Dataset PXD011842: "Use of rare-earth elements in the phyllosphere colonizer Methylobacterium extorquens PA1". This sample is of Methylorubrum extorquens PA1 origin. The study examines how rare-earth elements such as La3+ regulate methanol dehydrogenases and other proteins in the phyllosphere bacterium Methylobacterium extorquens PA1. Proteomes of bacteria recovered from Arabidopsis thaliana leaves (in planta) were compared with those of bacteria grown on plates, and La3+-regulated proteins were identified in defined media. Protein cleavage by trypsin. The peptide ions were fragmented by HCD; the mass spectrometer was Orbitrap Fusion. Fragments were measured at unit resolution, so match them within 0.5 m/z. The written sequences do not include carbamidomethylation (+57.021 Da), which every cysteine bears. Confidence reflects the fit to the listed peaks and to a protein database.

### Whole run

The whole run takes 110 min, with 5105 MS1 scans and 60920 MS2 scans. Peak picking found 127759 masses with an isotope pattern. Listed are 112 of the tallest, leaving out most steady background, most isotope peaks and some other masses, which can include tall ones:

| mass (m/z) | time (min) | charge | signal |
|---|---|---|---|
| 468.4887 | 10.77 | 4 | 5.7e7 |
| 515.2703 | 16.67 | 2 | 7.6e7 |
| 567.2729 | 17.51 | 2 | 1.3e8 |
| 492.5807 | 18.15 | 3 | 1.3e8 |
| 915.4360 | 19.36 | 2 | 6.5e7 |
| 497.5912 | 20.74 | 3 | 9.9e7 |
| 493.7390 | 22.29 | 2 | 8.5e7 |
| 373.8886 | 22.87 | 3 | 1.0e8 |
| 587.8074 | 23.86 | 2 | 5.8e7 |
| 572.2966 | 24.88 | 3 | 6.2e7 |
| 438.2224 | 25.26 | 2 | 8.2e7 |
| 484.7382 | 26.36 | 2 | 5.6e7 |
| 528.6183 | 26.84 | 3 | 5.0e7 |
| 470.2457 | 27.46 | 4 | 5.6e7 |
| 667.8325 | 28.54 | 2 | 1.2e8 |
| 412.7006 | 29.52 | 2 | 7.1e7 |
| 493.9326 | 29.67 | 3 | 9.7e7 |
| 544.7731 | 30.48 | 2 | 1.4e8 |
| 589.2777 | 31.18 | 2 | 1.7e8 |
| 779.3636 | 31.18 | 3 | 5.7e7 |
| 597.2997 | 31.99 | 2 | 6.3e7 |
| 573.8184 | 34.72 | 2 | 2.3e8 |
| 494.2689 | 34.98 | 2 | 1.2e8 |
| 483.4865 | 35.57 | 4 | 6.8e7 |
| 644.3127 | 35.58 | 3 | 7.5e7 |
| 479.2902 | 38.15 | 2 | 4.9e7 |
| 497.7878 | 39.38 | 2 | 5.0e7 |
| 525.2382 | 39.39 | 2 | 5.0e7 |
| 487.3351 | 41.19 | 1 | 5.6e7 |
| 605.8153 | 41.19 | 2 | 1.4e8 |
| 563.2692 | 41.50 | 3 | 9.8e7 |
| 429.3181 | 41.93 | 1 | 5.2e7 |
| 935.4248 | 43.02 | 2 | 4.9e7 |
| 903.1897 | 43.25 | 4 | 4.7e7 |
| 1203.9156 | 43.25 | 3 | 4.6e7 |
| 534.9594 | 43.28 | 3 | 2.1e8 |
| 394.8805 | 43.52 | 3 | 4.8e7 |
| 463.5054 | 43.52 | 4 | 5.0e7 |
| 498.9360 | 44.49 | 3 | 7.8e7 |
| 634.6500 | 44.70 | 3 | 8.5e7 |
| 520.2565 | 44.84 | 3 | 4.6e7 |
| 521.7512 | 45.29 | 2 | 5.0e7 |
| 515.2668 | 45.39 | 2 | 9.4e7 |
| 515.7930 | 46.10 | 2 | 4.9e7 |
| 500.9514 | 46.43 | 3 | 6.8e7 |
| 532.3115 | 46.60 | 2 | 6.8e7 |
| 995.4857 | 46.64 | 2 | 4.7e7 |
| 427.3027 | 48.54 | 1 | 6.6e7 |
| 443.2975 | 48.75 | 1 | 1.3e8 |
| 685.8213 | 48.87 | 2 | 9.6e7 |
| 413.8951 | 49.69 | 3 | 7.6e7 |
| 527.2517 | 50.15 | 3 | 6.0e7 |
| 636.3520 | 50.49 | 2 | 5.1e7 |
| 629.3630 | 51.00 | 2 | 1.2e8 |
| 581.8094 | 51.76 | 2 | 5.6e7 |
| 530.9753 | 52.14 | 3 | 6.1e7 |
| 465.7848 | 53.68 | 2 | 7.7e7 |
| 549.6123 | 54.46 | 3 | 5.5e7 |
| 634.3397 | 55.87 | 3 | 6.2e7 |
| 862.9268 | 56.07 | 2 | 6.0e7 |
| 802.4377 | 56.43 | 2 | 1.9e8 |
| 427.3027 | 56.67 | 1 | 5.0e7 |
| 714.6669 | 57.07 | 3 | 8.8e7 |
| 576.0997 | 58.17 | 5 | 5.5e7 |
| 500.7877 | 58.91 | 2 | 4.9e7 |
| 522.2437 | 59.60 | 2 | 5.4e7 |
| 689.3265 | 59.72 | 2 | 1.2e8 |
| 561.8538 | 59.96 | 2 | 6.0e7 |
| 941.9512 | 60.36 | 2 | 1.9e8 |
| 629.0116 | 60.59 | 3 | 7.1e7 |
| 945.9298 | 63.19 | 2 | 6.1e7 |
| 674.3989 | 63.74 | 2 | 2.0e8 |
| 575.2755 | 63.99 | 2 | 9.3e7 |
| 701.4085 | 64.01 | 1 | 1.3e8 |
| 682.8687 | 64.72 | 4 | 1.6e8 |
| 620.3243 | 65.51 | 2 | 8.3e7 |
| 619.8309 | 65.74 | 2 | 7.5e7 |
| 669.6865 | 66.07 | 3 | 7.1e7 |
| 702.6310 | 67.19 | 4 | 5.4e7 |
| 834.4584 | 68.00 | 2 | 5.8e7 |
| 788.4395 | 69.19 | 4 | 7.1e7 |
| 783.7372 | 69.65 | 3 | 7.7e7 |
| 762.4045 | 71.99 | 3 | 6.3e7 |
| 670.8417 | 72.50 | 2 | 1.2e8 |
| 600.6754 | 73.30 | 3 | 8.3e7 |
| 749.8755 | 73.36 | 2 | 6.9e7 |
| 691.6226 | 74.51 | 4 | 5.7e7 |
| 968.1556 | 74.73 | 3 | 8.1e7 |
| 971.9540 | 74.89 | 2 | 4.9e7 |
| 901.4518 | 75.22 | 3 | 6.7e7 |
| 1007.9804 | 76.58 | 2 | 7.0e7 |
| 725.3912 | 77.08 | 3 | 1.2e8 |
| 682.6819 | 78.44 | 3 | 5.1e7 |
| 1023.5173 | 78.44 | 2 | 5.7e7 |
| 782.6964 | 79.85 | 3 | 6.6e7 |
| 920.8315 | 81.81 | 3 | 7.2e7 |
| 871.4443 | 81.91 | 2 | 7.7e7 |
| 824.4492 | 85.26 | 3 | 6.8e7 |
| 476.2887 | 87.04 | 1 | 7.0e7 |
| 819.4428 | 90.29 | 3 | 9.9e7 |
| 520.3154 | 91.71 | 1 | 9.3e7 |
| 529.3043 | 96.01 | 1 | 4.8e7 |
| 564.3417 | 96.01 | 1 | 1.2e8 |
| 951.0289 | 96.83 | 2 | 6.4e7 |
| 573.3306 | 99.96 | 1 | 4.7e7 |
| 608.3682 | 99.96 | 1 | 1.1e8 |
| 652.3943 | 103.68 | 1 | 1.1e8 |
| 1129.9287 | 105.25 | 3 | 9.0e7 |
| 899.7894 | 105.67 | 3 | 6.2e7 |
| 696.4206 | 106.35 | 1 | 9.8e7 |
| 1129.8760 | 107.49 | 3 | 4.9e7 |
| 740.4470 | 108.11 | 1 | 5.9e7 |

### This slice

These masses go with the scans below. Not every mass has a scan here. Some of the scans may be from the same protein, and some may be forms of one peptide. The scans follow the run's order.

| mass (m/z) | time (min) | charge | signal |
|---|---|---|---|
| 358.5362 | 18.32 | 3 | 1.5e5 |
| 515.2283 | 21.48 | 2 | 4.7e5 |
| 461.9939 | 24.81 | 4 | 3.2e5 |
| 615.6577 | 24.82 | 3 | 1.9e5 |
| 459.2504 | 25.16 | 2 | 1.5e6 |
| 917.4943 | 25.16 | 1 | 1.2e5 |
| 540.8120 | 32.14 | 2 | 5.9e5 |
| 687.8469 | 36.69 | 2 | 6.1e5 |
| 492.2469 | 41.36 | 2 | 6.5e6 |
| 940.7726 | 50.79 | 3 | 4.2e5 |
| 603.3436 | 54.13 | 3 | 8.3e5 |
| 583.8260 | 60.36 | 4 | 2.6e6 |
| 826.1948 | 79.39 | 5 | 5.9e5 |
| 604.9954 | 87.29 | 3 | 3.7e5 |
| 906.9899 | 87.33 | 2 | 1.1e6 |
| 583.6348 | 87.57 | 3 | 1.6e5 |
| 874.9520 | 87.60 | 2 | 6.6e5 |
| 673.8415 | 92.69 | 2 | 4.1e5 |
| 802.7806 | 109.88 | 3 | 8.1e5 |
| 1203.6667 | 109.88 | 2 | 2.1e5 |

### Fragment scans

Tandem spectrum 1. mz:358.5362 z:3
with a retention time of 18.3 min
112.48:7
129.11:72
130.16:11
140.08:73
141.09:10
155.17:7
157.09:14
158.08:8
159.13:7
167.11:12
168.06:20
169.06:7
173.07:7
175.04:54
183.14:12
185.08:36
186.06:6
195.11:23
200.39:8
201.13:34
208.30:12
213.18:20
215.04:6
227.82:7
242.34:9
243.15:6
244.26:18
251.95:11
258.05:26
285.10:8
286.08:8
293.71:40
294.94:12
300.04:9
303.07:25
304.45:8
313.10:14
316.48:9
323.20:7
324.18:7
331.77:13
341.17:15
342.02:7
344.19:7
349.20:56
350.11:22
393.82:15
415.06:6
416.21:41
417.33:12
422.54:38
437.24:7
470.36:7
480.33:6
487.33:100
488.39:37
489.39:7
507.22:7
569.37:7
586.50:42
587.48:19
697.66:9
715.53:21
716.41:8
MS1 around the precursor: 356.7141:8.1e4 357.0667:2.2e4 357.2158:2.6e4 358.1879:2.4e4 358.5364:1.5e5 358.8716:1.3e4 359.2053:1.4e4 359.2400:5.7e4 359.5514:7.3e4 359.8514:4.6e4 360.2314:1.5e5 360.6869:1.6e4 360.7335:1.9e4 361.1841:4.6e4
Assigned peaks: y1 (175.04), y2 (303.07), y3 (416.21), y4 (487.33), y5 (586.50), y5++ (293.71), y6 (715.53), y7++ (393.82), y8++ (422.54), y1-H2O (157.09), b2-H2O (213.18), b4-H2O (341.17), y3 isotope (417.33), y4 isotope (488.39), y5 isotope (587.48), y6 isotope (716.41)
Assignment: ETGAEVALKR [very strong, 99%]

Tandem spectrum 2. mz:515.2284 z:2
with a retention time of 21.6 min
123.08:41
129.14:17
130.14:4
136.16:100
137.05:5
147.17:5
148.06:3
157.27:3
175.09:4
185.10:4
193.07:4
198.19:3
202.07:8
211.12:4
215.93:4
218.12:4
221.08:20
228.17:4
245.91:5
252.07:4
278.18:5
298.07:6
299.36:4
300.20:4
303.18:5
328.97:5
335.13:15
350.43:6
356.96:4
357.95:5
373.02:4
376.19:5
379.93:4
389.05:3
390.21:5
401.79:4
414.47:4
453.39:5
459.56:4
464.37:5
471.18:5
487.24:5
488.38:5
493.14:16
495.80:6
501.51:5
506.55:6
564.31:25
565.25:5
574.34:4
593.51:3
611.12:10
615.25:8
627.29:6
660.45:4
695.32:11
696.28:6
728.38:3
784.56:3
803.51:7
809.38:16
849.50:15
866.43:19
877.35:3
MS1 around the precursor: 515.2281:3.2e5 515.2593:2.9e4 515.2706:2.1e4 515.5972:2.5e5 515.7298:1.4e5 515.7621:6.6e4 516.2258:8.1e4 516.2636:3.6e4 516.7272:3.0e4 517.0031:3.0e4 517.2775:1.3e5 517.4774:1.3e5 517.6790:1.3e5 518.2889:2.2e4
Assigned peaks: y1 (147.17), y2 (278.18), y4 (493.14), y5 (564.31), y6 (695.32), y7 (809.38), y8 (866.43), b2 (221.08), b3 (335.13), y1-H2O (129.14), a2 (193.07), y5 isotope (565.25), y6 isotope (696.28)
Assignment: YGNMASQMK [very strong, 99%]

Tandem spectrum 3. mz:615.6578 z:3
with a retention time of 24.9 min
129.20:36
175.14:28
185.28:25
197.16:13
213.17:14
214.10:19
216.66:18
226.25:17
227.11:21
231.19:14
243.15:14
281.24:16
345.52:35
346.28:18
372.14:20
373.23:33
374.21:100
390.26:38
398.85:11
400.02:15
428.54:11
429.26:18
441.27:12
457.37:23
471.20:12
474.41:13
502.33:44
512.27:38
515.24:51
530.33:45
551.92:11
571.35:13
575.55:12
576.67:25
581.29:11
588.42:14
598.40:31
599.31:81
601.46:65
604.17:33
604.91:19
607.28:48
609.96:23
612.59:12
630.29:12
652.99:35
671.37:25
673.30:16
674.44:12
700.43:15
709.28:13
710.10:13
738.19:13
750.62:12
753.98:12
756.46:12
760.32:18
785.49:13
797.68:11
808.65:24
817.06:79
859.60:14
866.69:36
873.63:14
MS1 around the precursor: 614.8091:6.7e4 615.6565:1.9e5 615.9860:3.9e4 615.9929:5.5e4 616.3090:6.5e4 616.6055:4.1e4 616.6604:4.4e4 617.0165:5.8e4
Assigned peaks: y1 (175.14), y8++ (474.41), y10+++ (374.21), y12++ (652.99), b2 (214.10), b15++ (785.49), y5-NH3 (673.30), b2-NH3 (197.16), y13++ or b7-NH3 (709.28), precursor-H2O+++ (609.96)
Assignment: GRLTIANATAGEEERTR [very strong, 99%]

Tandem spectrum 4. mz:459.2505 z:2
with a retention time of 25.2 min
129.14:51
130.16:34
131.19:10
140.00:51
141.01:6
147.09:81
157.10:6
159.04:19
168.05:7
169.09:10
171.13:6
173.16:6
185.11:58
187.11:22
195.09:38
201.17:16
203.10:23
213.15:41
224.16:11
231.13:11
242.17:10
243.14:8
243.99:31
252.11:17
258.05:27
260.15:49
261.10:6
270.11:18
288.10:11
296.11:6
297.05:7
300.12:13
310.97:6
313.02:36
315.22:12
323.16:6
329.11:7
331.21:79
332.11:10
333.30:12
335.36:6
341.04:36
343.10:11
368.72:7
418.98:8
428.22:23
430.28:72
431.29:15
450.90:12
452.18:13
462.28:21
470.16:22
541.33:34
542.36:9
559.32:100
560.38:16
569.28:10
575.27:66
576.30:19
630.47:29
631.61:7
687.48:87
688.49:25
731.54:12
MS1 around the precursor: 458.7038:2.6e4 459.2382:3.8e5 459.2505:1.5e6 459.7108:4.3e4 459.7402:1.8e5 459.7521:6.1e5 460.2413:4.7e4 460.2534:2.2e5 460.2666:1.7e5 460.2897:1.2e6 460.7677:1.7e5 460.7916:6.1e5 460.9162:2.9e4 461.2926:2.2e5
Relative to scan 1, this peptide measures about 156.10 Da lighter. Moved by the same mass: that scan's y2 to 147.09 (y1 here), y4 to 331.21 (y3 here), y5 to 430.28 (y4 here), y6 to 559.32 (y5 here).
Assigned peaks: y1 (147.09), y3 (331.21), y4 (430.28), y5 (559.32), y6 (630.47), y7 (687.48), b2 (231.13), b3 (288.10), y1-H2O (129.14), y2-H2O (242.17), b2-H2O (213.15), b3-H2O (270.11), b5-H2O (470.16), b6-H2O (569.28), a2 (203.10), y2 or a3 (260.15), y4 isotope (431.29), y5 isotope (560.38), y6 isotope (631.61), y7 isotope (688.49)
Assignment: ETGAEVALK [very strong, 99%]

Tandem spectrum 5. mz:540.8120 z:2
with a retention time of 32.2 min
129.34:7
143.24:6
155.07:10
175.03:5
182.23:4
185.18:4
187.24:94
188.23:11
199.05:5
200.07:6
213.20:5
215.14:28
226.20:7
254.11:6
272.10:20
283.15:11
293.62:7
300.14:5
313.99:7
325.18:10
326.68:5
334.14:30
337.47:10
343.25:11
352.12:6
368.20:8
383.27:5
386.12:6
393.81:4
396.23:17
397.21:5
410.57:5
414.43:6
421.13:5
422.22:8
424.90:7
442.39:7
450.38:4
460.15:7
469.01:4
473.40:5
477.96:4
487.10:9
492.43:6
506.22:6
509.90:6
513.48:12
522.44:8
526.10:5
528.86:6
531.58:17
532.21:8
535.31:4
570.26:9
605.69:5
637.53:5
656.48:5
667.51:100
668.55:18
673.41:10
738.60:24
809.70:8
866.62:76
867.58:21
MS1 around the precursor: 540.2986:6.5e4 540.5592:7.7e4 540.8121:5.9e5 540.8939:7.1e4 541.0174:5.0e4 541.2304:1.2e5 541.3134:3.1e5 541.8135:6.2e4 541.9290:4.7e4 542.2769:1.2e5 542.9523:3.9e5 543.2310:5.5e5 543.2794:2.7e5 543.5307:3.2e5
Assigned peaks: y4 (442.39), y5 (513.48), y6 (570.26), y7 (667.51), y7++ (334.14), y10 (866.62), b2 (215.14), b5 (414.43), b5-H2O (396.23), a2 (187.24), y2 or b3 (272.10), b4-H2O or y3-H2O (325.18), y3 or b4 (343.25), y8 or b9 (738.60), precursor-H2O++ (532.21), b5-H2O isotope (397.21), y7 isotope (668.55), y10 isotope (867.58)
Assignment: TIGAAPGAVAPR [very strong, 99%]

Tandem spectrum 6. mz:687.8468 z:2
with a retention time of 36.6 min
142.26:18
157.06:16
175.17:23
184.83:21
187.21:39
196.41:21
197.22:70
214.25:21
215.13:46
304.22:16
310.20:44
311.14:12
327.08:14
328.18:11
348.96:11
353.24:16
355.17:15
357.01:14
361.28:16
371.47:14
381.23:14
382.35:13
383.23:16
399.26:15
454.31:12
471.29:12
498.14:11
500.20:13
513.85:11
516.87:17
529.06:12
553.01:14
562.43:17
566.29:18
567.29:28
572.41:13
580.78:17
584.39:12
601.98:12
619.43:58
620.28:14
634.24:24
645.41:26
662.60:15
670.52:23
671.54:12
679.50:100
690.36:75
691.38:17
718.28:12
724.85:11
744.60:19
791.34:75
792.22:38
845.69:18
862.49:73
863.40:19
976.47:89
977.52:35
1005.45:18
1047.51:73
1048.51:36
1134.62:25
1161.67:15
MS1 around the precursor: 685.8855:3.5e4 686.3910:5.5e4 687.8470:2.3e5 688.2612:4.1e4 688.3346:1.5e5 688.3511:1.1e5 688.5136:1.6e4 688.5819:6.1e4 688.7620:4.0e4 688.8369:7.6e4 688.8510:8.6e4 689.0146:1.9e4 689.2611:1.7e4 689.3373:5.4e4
Assigned peaks: y1 (175.17), y2 (304.22), y4 (562.43), y5 (619.43), y6 (690.36), y7 (791.34), y8 (862.49), y9 (976.47), y10 (1047.51), y11++ (580.78), b2 (215.13), b4 (399.26), b6 (584.39), y1-H2O (157.06), b2-H2O (197.22), b3-H2O (310.20), b4-H2O (381.23), b6-H2O (566.29), b6-NH3 (567.29), a2 (187.21), y5 isotope (620.28), y6 isotope (691.38), y7 isotope (792.22), y8 isotope (863.40), y9 isotope (977.52), y10 isotope (1048.51)
Assignment: LTIANATAGEEER [very strong, 99%]

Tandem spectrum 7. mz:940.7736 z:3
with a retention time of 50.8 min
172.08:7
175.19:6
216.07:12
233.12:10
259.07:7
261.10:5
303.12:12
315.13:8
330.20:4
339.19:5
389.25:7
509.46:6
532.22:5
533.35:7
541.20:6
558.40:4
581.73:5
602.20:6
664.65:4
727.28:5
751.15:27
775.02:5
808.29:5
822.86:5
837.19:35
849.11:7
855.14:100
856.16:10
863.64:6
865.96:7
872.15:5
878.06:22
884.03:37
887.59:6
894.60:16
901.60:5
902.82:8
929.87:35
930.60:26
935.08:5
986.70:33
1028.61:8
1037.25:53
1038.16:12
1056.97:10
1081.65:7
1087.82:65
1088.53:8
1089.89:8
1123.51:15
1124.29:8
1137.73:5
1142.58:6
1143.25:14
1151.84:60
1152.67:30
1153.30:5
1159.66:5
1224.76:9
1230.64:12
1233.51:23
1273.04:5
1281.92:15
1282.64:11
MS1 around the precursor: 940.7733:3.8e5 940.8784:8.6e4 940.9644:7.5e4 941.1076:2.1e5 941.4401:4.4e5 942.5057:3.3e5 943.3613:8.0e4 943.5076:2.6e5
Assigned peaks: y1 (175.19), y3 (303.12), y14++ (751.15), y15++ (808.29), y16++ (837.19), y17++ (894.60), y18++ (929.87), y19++ (986.70), y20++ (1037.25), y21++ (1087.82), y22++ (1123.51), y23++ (1151.84), y24++ (1233.51), y25++ (1281.92), y25+++ (855.14), y26+++ (884.03), b2 (172.08), b3 (259.07), b4-NH3 (339.19), b18-H2O++ (865.96)
Assignment: GNSPYGATTIADGDGSRQPSEVELDGAR [very strong, 99%]

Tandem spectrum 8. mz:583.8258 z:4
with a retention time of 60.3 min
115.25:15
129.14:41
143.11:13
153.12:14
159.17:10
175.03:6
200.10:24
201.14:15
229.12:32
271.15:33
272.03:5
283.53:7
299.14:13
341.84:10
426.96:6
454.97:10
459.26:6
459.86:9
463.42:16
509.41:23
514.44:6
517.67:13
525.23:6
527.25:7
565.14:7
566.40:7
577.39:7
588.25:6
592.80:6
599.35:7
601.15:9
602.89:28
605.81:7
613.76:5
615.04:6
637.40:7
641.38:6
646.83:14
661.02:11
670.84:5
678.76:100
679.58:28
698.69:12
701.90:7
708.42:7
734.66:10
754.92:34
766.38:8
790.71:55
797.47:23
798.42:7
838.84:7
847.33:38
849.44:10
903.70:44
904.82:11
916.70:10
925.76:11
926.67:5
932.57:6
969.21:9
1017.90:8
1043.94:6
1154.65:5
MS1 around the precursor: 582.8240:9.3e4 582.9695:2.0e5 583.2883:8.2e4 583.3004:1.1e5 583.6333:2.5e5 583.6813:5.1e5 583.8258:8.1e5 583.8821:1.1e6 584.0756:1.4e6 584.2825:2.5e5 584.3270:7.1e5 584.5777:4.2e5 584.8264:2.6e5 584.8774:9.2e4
Assigned peaks: y1 (175.03), y4 (514.44), y7 (797.47), y8 (925.76), y8++ (463.42), y11++ (641.38), y12++ (698.69), y13++ (754.92), y14++ (790.71), y15++ (847.33), y15+++ (565.14), y16++ (903.70), y16+++ (602.89), y17++ (969.21), y18++ (1017.90), y18+++ (678.76), b2 (143.11), b3 (200.10), b4 (299.14), b6 (527.25), b6-H2O (509.41), a2 (115.25), a4 (271.15), b13++ or y17+++ (646.83), y7 isotope (798.42), y8 isotope (926.67)
Assignment: AAGVPMIIAINKIDKPDANPQR [very strong, 99%]

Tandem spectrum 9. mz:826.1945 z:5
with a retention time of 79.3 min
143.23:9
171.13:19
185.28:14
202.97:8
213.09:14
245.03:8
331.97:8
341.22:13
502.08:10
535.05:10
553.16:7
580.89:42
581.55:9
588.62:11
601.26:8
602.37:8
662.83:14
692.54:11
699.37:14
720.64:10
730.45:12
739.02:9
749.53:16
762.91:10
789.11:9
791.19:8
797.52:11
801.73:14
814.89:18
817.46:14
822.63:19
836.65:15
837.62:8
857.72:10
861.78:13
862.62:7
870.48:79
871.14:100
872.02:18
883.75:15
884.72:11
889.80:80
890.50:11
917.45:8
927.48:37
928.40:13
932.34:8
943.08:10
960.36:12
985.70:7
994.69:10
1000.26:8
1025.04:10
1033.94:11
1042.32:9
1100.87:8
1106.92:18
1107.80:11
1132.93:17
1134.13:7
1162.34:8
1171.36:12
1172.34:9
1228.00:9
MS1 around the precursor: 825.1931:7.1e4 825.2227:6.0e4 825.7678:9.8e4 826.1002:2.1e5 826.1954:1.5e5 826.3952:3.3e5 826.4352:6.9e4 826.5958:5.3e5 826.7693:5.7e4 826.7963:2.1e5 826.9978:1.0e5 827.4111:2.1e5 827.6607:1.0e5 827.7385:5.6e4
Assigned peaks: y3 (341.22), y6 (692.54), y7 (749.53), y16++ (870.48), y19++ (1042.32), y20++ (1106.92), y21++ (1171.36), y22++ (1228.00), y24+++ (889.80), y27+++ (1000.26), b2 (171.13), b5 (502.08), b6 (601.26), b7 (730.45), a2 (143.23)
Assignment: VAESDVEEGLTSDEPDLEEDLDPRPPVVTIMGHVDHGK [very strong, 99%]

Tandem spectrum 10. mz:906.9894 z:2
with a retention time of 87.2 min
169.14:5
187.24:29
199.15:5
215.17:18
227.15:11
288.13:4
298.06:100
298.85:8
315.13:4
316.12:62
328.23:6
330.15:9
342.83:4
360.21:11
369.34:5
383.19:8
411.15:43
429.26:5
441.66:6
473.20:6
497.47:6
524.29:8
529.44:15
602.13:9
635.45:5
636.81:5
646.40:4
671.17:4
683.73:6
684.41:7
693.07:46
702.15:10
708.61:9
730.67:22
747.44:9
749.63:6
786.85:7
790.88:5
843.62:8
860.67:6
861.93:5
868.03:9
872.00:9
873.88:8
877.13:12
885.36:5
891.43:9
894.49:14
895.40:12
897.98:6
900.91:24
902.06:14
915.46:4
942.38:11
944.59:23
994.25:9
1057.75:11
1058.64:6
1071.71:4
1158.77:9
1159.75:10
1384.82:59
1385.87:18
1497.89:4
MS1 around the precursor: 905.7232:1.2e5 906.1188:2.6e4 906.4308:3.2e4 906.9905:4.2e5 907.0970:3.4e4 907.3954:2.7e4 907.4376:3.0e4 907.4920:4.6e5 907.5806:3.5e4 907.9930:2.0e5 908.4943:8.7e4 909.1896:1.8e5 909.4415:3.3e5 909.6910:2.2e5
Assigned peaks: y3 (360.21), y4 (473.20), y5 (602.13), y6 (730.67), y7 (843.62), y8 (944.59), y9 (1057.75), y9++ (529.44), y10 (1158.77), y12 (1384.82), y12++ (693.07), y13 (1497.89), y13++ (749.63), b2 (215.17), b3 (316.12), b4 (429.26), y11-H2O++ (635.45), b3-H2O (298.06), b4-H2O (411.15), a2 (187.24), a3 (288.13), precursor-H2O++ (897.98), y9 isotope (1058.64), y12 isotope (1385.87)
Assignment: DVTIPETITIQELANR [very strong, 99%]

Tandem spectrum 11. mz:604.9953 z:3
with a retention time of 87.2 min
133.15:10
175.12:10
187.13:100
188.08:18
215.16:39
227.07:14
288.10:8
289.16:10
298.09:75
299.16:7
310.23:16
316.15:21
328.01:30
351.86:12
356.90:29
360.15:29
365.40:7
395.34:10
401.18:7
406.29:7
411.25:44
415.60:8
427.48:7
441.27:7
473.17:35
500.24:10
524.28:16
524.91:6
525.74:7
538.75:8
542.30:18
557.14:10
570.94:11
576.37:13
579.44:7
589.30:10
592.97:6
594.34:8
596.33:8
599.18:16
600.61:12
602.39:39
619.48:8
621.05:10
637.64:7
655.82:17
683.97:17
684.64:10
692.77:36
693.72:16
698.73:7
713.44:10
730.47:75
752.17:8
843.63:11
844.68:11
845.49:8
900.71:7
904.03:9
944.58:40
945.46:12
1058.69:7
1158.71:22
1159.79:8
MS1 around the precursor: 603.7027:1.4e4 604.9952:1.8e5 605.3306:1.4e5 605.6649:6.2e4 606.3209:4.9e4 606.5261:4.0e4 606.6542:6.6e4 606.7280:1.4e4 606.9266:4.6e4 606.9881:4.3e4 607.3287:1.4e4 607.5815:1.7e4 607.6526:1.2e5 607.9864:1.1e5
Same neutral mass as scan 10, in a different charge state and at about the same time. Recurring here: that scan's b3, y3, y5, y6, y7, y8, y10 and y12++.
Assigned peaks: y1 (175.12), y2 (289.16), y3 (360.15), y5 (602.39), y6 (730.47), y7 (843.63), y8 (944.58), y10 (1158.71), y12++ (692.77), b2 (215.16), b3 (316.15), b10++ (542.30), y6-NH3 (713.44), y10-H2O++ (570.94), y12-H2O++ (683.97), b4-H2O (411.25), a2 (187.13), y8++ or y4 (473.17), precursor-H2O+++ (599.18), y8 isotope (945.46), y10 isotope (1159.79)
Assignment: DVTIPETITIQELANR [very strong, 99%]

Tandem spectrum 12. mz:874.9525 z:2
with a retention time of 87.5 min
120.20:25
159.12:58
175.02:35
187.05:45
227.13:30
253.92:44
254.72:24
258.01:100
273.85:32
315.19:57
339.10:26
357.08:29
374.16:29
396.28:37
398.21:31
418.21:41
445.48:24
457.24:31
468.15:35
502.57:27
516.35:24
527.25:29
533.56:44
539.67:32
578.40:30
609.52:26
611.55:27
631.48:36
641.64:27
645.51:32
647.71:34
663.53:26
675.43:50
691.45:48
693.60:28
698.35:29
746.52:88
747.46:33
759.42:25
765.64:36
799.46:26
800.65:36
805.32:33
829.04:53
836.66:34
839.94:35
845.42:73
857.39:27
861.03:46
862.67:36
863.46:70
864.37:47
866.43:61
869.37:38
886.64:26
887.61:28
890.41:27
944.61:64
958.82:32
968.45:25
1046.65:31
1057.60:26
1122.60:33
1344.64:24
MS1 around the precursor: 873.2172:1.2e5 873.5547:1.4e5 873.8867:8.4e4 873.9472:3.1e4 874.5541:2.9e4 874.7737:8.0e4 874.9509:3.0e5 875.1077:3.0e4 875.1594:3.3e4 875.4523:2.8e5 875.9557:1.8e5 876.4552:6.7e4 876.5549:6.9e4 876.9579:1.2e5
Assigned peaks: y1 (175.02), y3 (418.21), y6 (675.43), y7 (746.52), y8 (845.42), y9 (944.61), y10 (1057.60), b8 (805.32), b9-H2O (886.64), precursor-H2O++ (866.43), Imm-F (120.20), y7 isotope (747.46)
Assignment: GTLFTGDIVVAGAEWGR [very strong, 99%]

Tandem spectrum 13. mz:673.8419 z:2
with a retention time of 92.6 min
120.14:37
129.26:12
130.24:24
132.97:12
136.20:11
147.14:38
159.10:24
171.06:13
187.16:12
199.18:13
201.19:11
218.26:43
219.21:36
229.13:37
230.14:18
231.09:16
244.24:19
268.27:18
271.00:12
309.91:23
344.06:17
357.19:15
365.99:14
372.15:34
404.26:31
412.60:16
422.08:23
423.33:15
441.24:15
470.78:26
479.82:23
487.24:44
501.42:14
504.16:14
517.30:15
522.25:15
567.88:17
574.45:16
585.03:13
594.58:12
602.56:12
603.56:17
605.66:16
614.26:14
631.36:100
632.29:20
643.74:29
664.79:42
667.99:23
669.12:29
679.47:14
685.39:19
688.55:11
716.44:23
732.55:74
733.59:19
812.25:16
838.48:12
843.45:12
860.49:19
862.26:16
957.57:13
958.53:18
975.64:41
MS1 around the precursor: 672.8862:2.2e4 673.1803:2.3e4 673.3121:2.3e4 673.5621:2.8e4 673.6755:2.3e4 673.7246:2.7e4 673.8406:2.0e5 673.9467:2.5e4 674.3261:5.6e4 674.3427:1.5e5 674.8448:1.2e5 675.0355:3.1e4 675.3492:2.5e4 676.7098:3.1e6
Assigned peaks: y1 (147.14), y2 (218.26), y3 (404.26), y4 (517.30), y5 (574.45), y6 (631.36), y7 (732.55), y8 (860.49), y9 (975.64), b3 (372.15), b4 (487.24), b6 (716.44), y2-NH3 (201.19), y8-NH3 (843.45), y9-NH3 (958.53), precursor-H2O++ (664.79), Imm-F (120.14), Imm-W (159.10), y6 isotope (632.29), y7 isotope (733.59)
Assignment: (pyro)-QFIDQTGGLWAK [very strong, 99%]

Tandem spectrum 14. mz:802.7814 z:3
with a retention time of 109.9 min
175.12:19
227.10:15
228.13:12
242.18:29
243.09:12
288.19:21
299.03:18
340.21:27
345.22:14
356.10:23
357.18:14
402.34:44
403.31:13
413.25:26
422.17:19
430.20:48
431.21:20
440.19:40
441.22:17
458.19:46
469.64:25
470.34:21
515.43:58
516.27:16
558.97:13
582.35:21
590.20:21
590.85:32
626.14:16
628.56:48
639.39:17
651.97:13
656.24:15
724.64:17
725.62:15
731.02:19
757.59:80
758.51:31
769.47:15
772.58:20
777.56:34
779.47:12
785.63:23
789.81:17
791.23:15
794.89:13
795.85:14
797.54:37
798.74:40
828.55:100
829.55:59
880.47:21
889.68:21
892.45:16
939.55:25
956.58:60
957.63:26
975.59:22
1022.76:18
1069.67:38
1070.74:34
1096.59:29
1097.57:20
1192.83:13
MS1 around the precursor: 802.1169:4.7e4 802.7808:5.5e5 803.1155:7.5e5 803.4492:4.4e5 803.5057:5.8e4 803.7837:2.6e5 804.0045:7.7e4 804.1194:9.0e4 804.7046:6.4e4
Assigned peaks: y1 (175.12), y3 (402.34), y4 (515.43), y5 (628.56), y6 (757.59), y7 (828.55), y8 (956.58), y9 (1069.67), y11++ (656.24), b4 (345.22), b5 (458.19), b11 (1096.59), y8-NH3 (939.55), y18-H2O++ (1022.76), b8-H2O (779.47), b9-H2O (892.45), a8 (769.47), b3 or y2 (288.19), y3 isotope (403.31), y4 isotope (516.27), y6 isotope (758.51), y7 isotope (829.55), y8 isotope (957.63), b11 isotope (1097.57)
Assignment: TGEGLPELLEGLQLQAEILNLR [very strong, 99%]

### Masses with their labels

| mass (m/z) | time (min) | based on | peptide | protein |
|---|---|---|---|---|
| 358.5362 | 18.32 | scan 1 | ETGAEVALKR | Mext_4280 |
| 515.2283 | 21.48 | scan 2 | YGNMASQMK | Mext_4280 |
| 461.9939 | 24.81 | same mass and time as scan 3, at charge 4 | GRLTIANATAGEEERTR | infB |
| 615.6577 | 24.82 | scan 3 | GRLTIANATAGEEERTR | infB |
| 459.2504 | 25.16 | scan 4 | ETGAEVALK | Mext_4280 |
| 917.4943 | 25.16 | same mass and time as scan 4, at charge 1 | ETGAEVALK | Mext_4280 |
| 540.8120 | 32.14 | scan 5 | TIGAAPGAVAPR | infB |
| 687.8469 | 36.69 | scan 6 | LTIANATAGEEER | infB |
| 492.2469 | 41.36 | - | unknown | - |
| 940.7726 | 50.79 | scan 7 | GNSPYGATTIADGDGSRQPSEVELDGAR | Mext_4280 |
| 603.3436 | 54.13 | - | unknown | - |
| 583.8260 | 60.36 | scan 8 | AAGVPMIIAINKIDKPDANPQR | infB |
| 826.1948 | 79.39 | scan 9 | VAESDVEEGLTSDEPDLEEDLDPRPPVVTIMGHVDHGK | infB |
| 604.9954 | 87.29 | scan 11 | DVTIPETITIQELANR | infB |
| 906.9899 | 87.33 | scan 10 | DVTIPETITIQELANR | infB |
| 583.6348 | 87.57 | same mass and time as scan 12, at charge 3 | GTLFTGDIVVAGAEWGR | infB |
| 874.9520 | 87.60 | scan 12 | GTLFTGDIVVAGAEWGR | infB |
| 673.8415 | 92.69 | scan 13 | (pyro)-QFIDQTGGLWAK | Mext_4280 |
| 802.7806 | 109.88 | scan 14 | TGEGLPELLEGLQLQAEILNLR | infB |
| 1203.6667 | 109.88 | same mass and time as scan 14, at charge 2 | TGEGLPELLEGLQLQAEILNLR | infB |

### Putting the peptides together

- Scans 1, 2, 4, 7 and 13: 5 peptides of NAD(P)H dehydrogenase (quinone) (Mext_4280, A9VY95, Methylorubrum extorquens). These scans cover residues 28-37, 80-100 and 157-184 of its 199 residues.
- Scans 3, 5, 6, 8, 9, 10, 11, 12 and 14: 8 peptides of Translation initiation factor IF-2 (infB, A0A2N9AQR3, Methylorubrum extorquens). These scans cover residues 52-63, 361-377, 404-419, 463-500, 585-606, 634-655 and 686-702 of its 989 residues.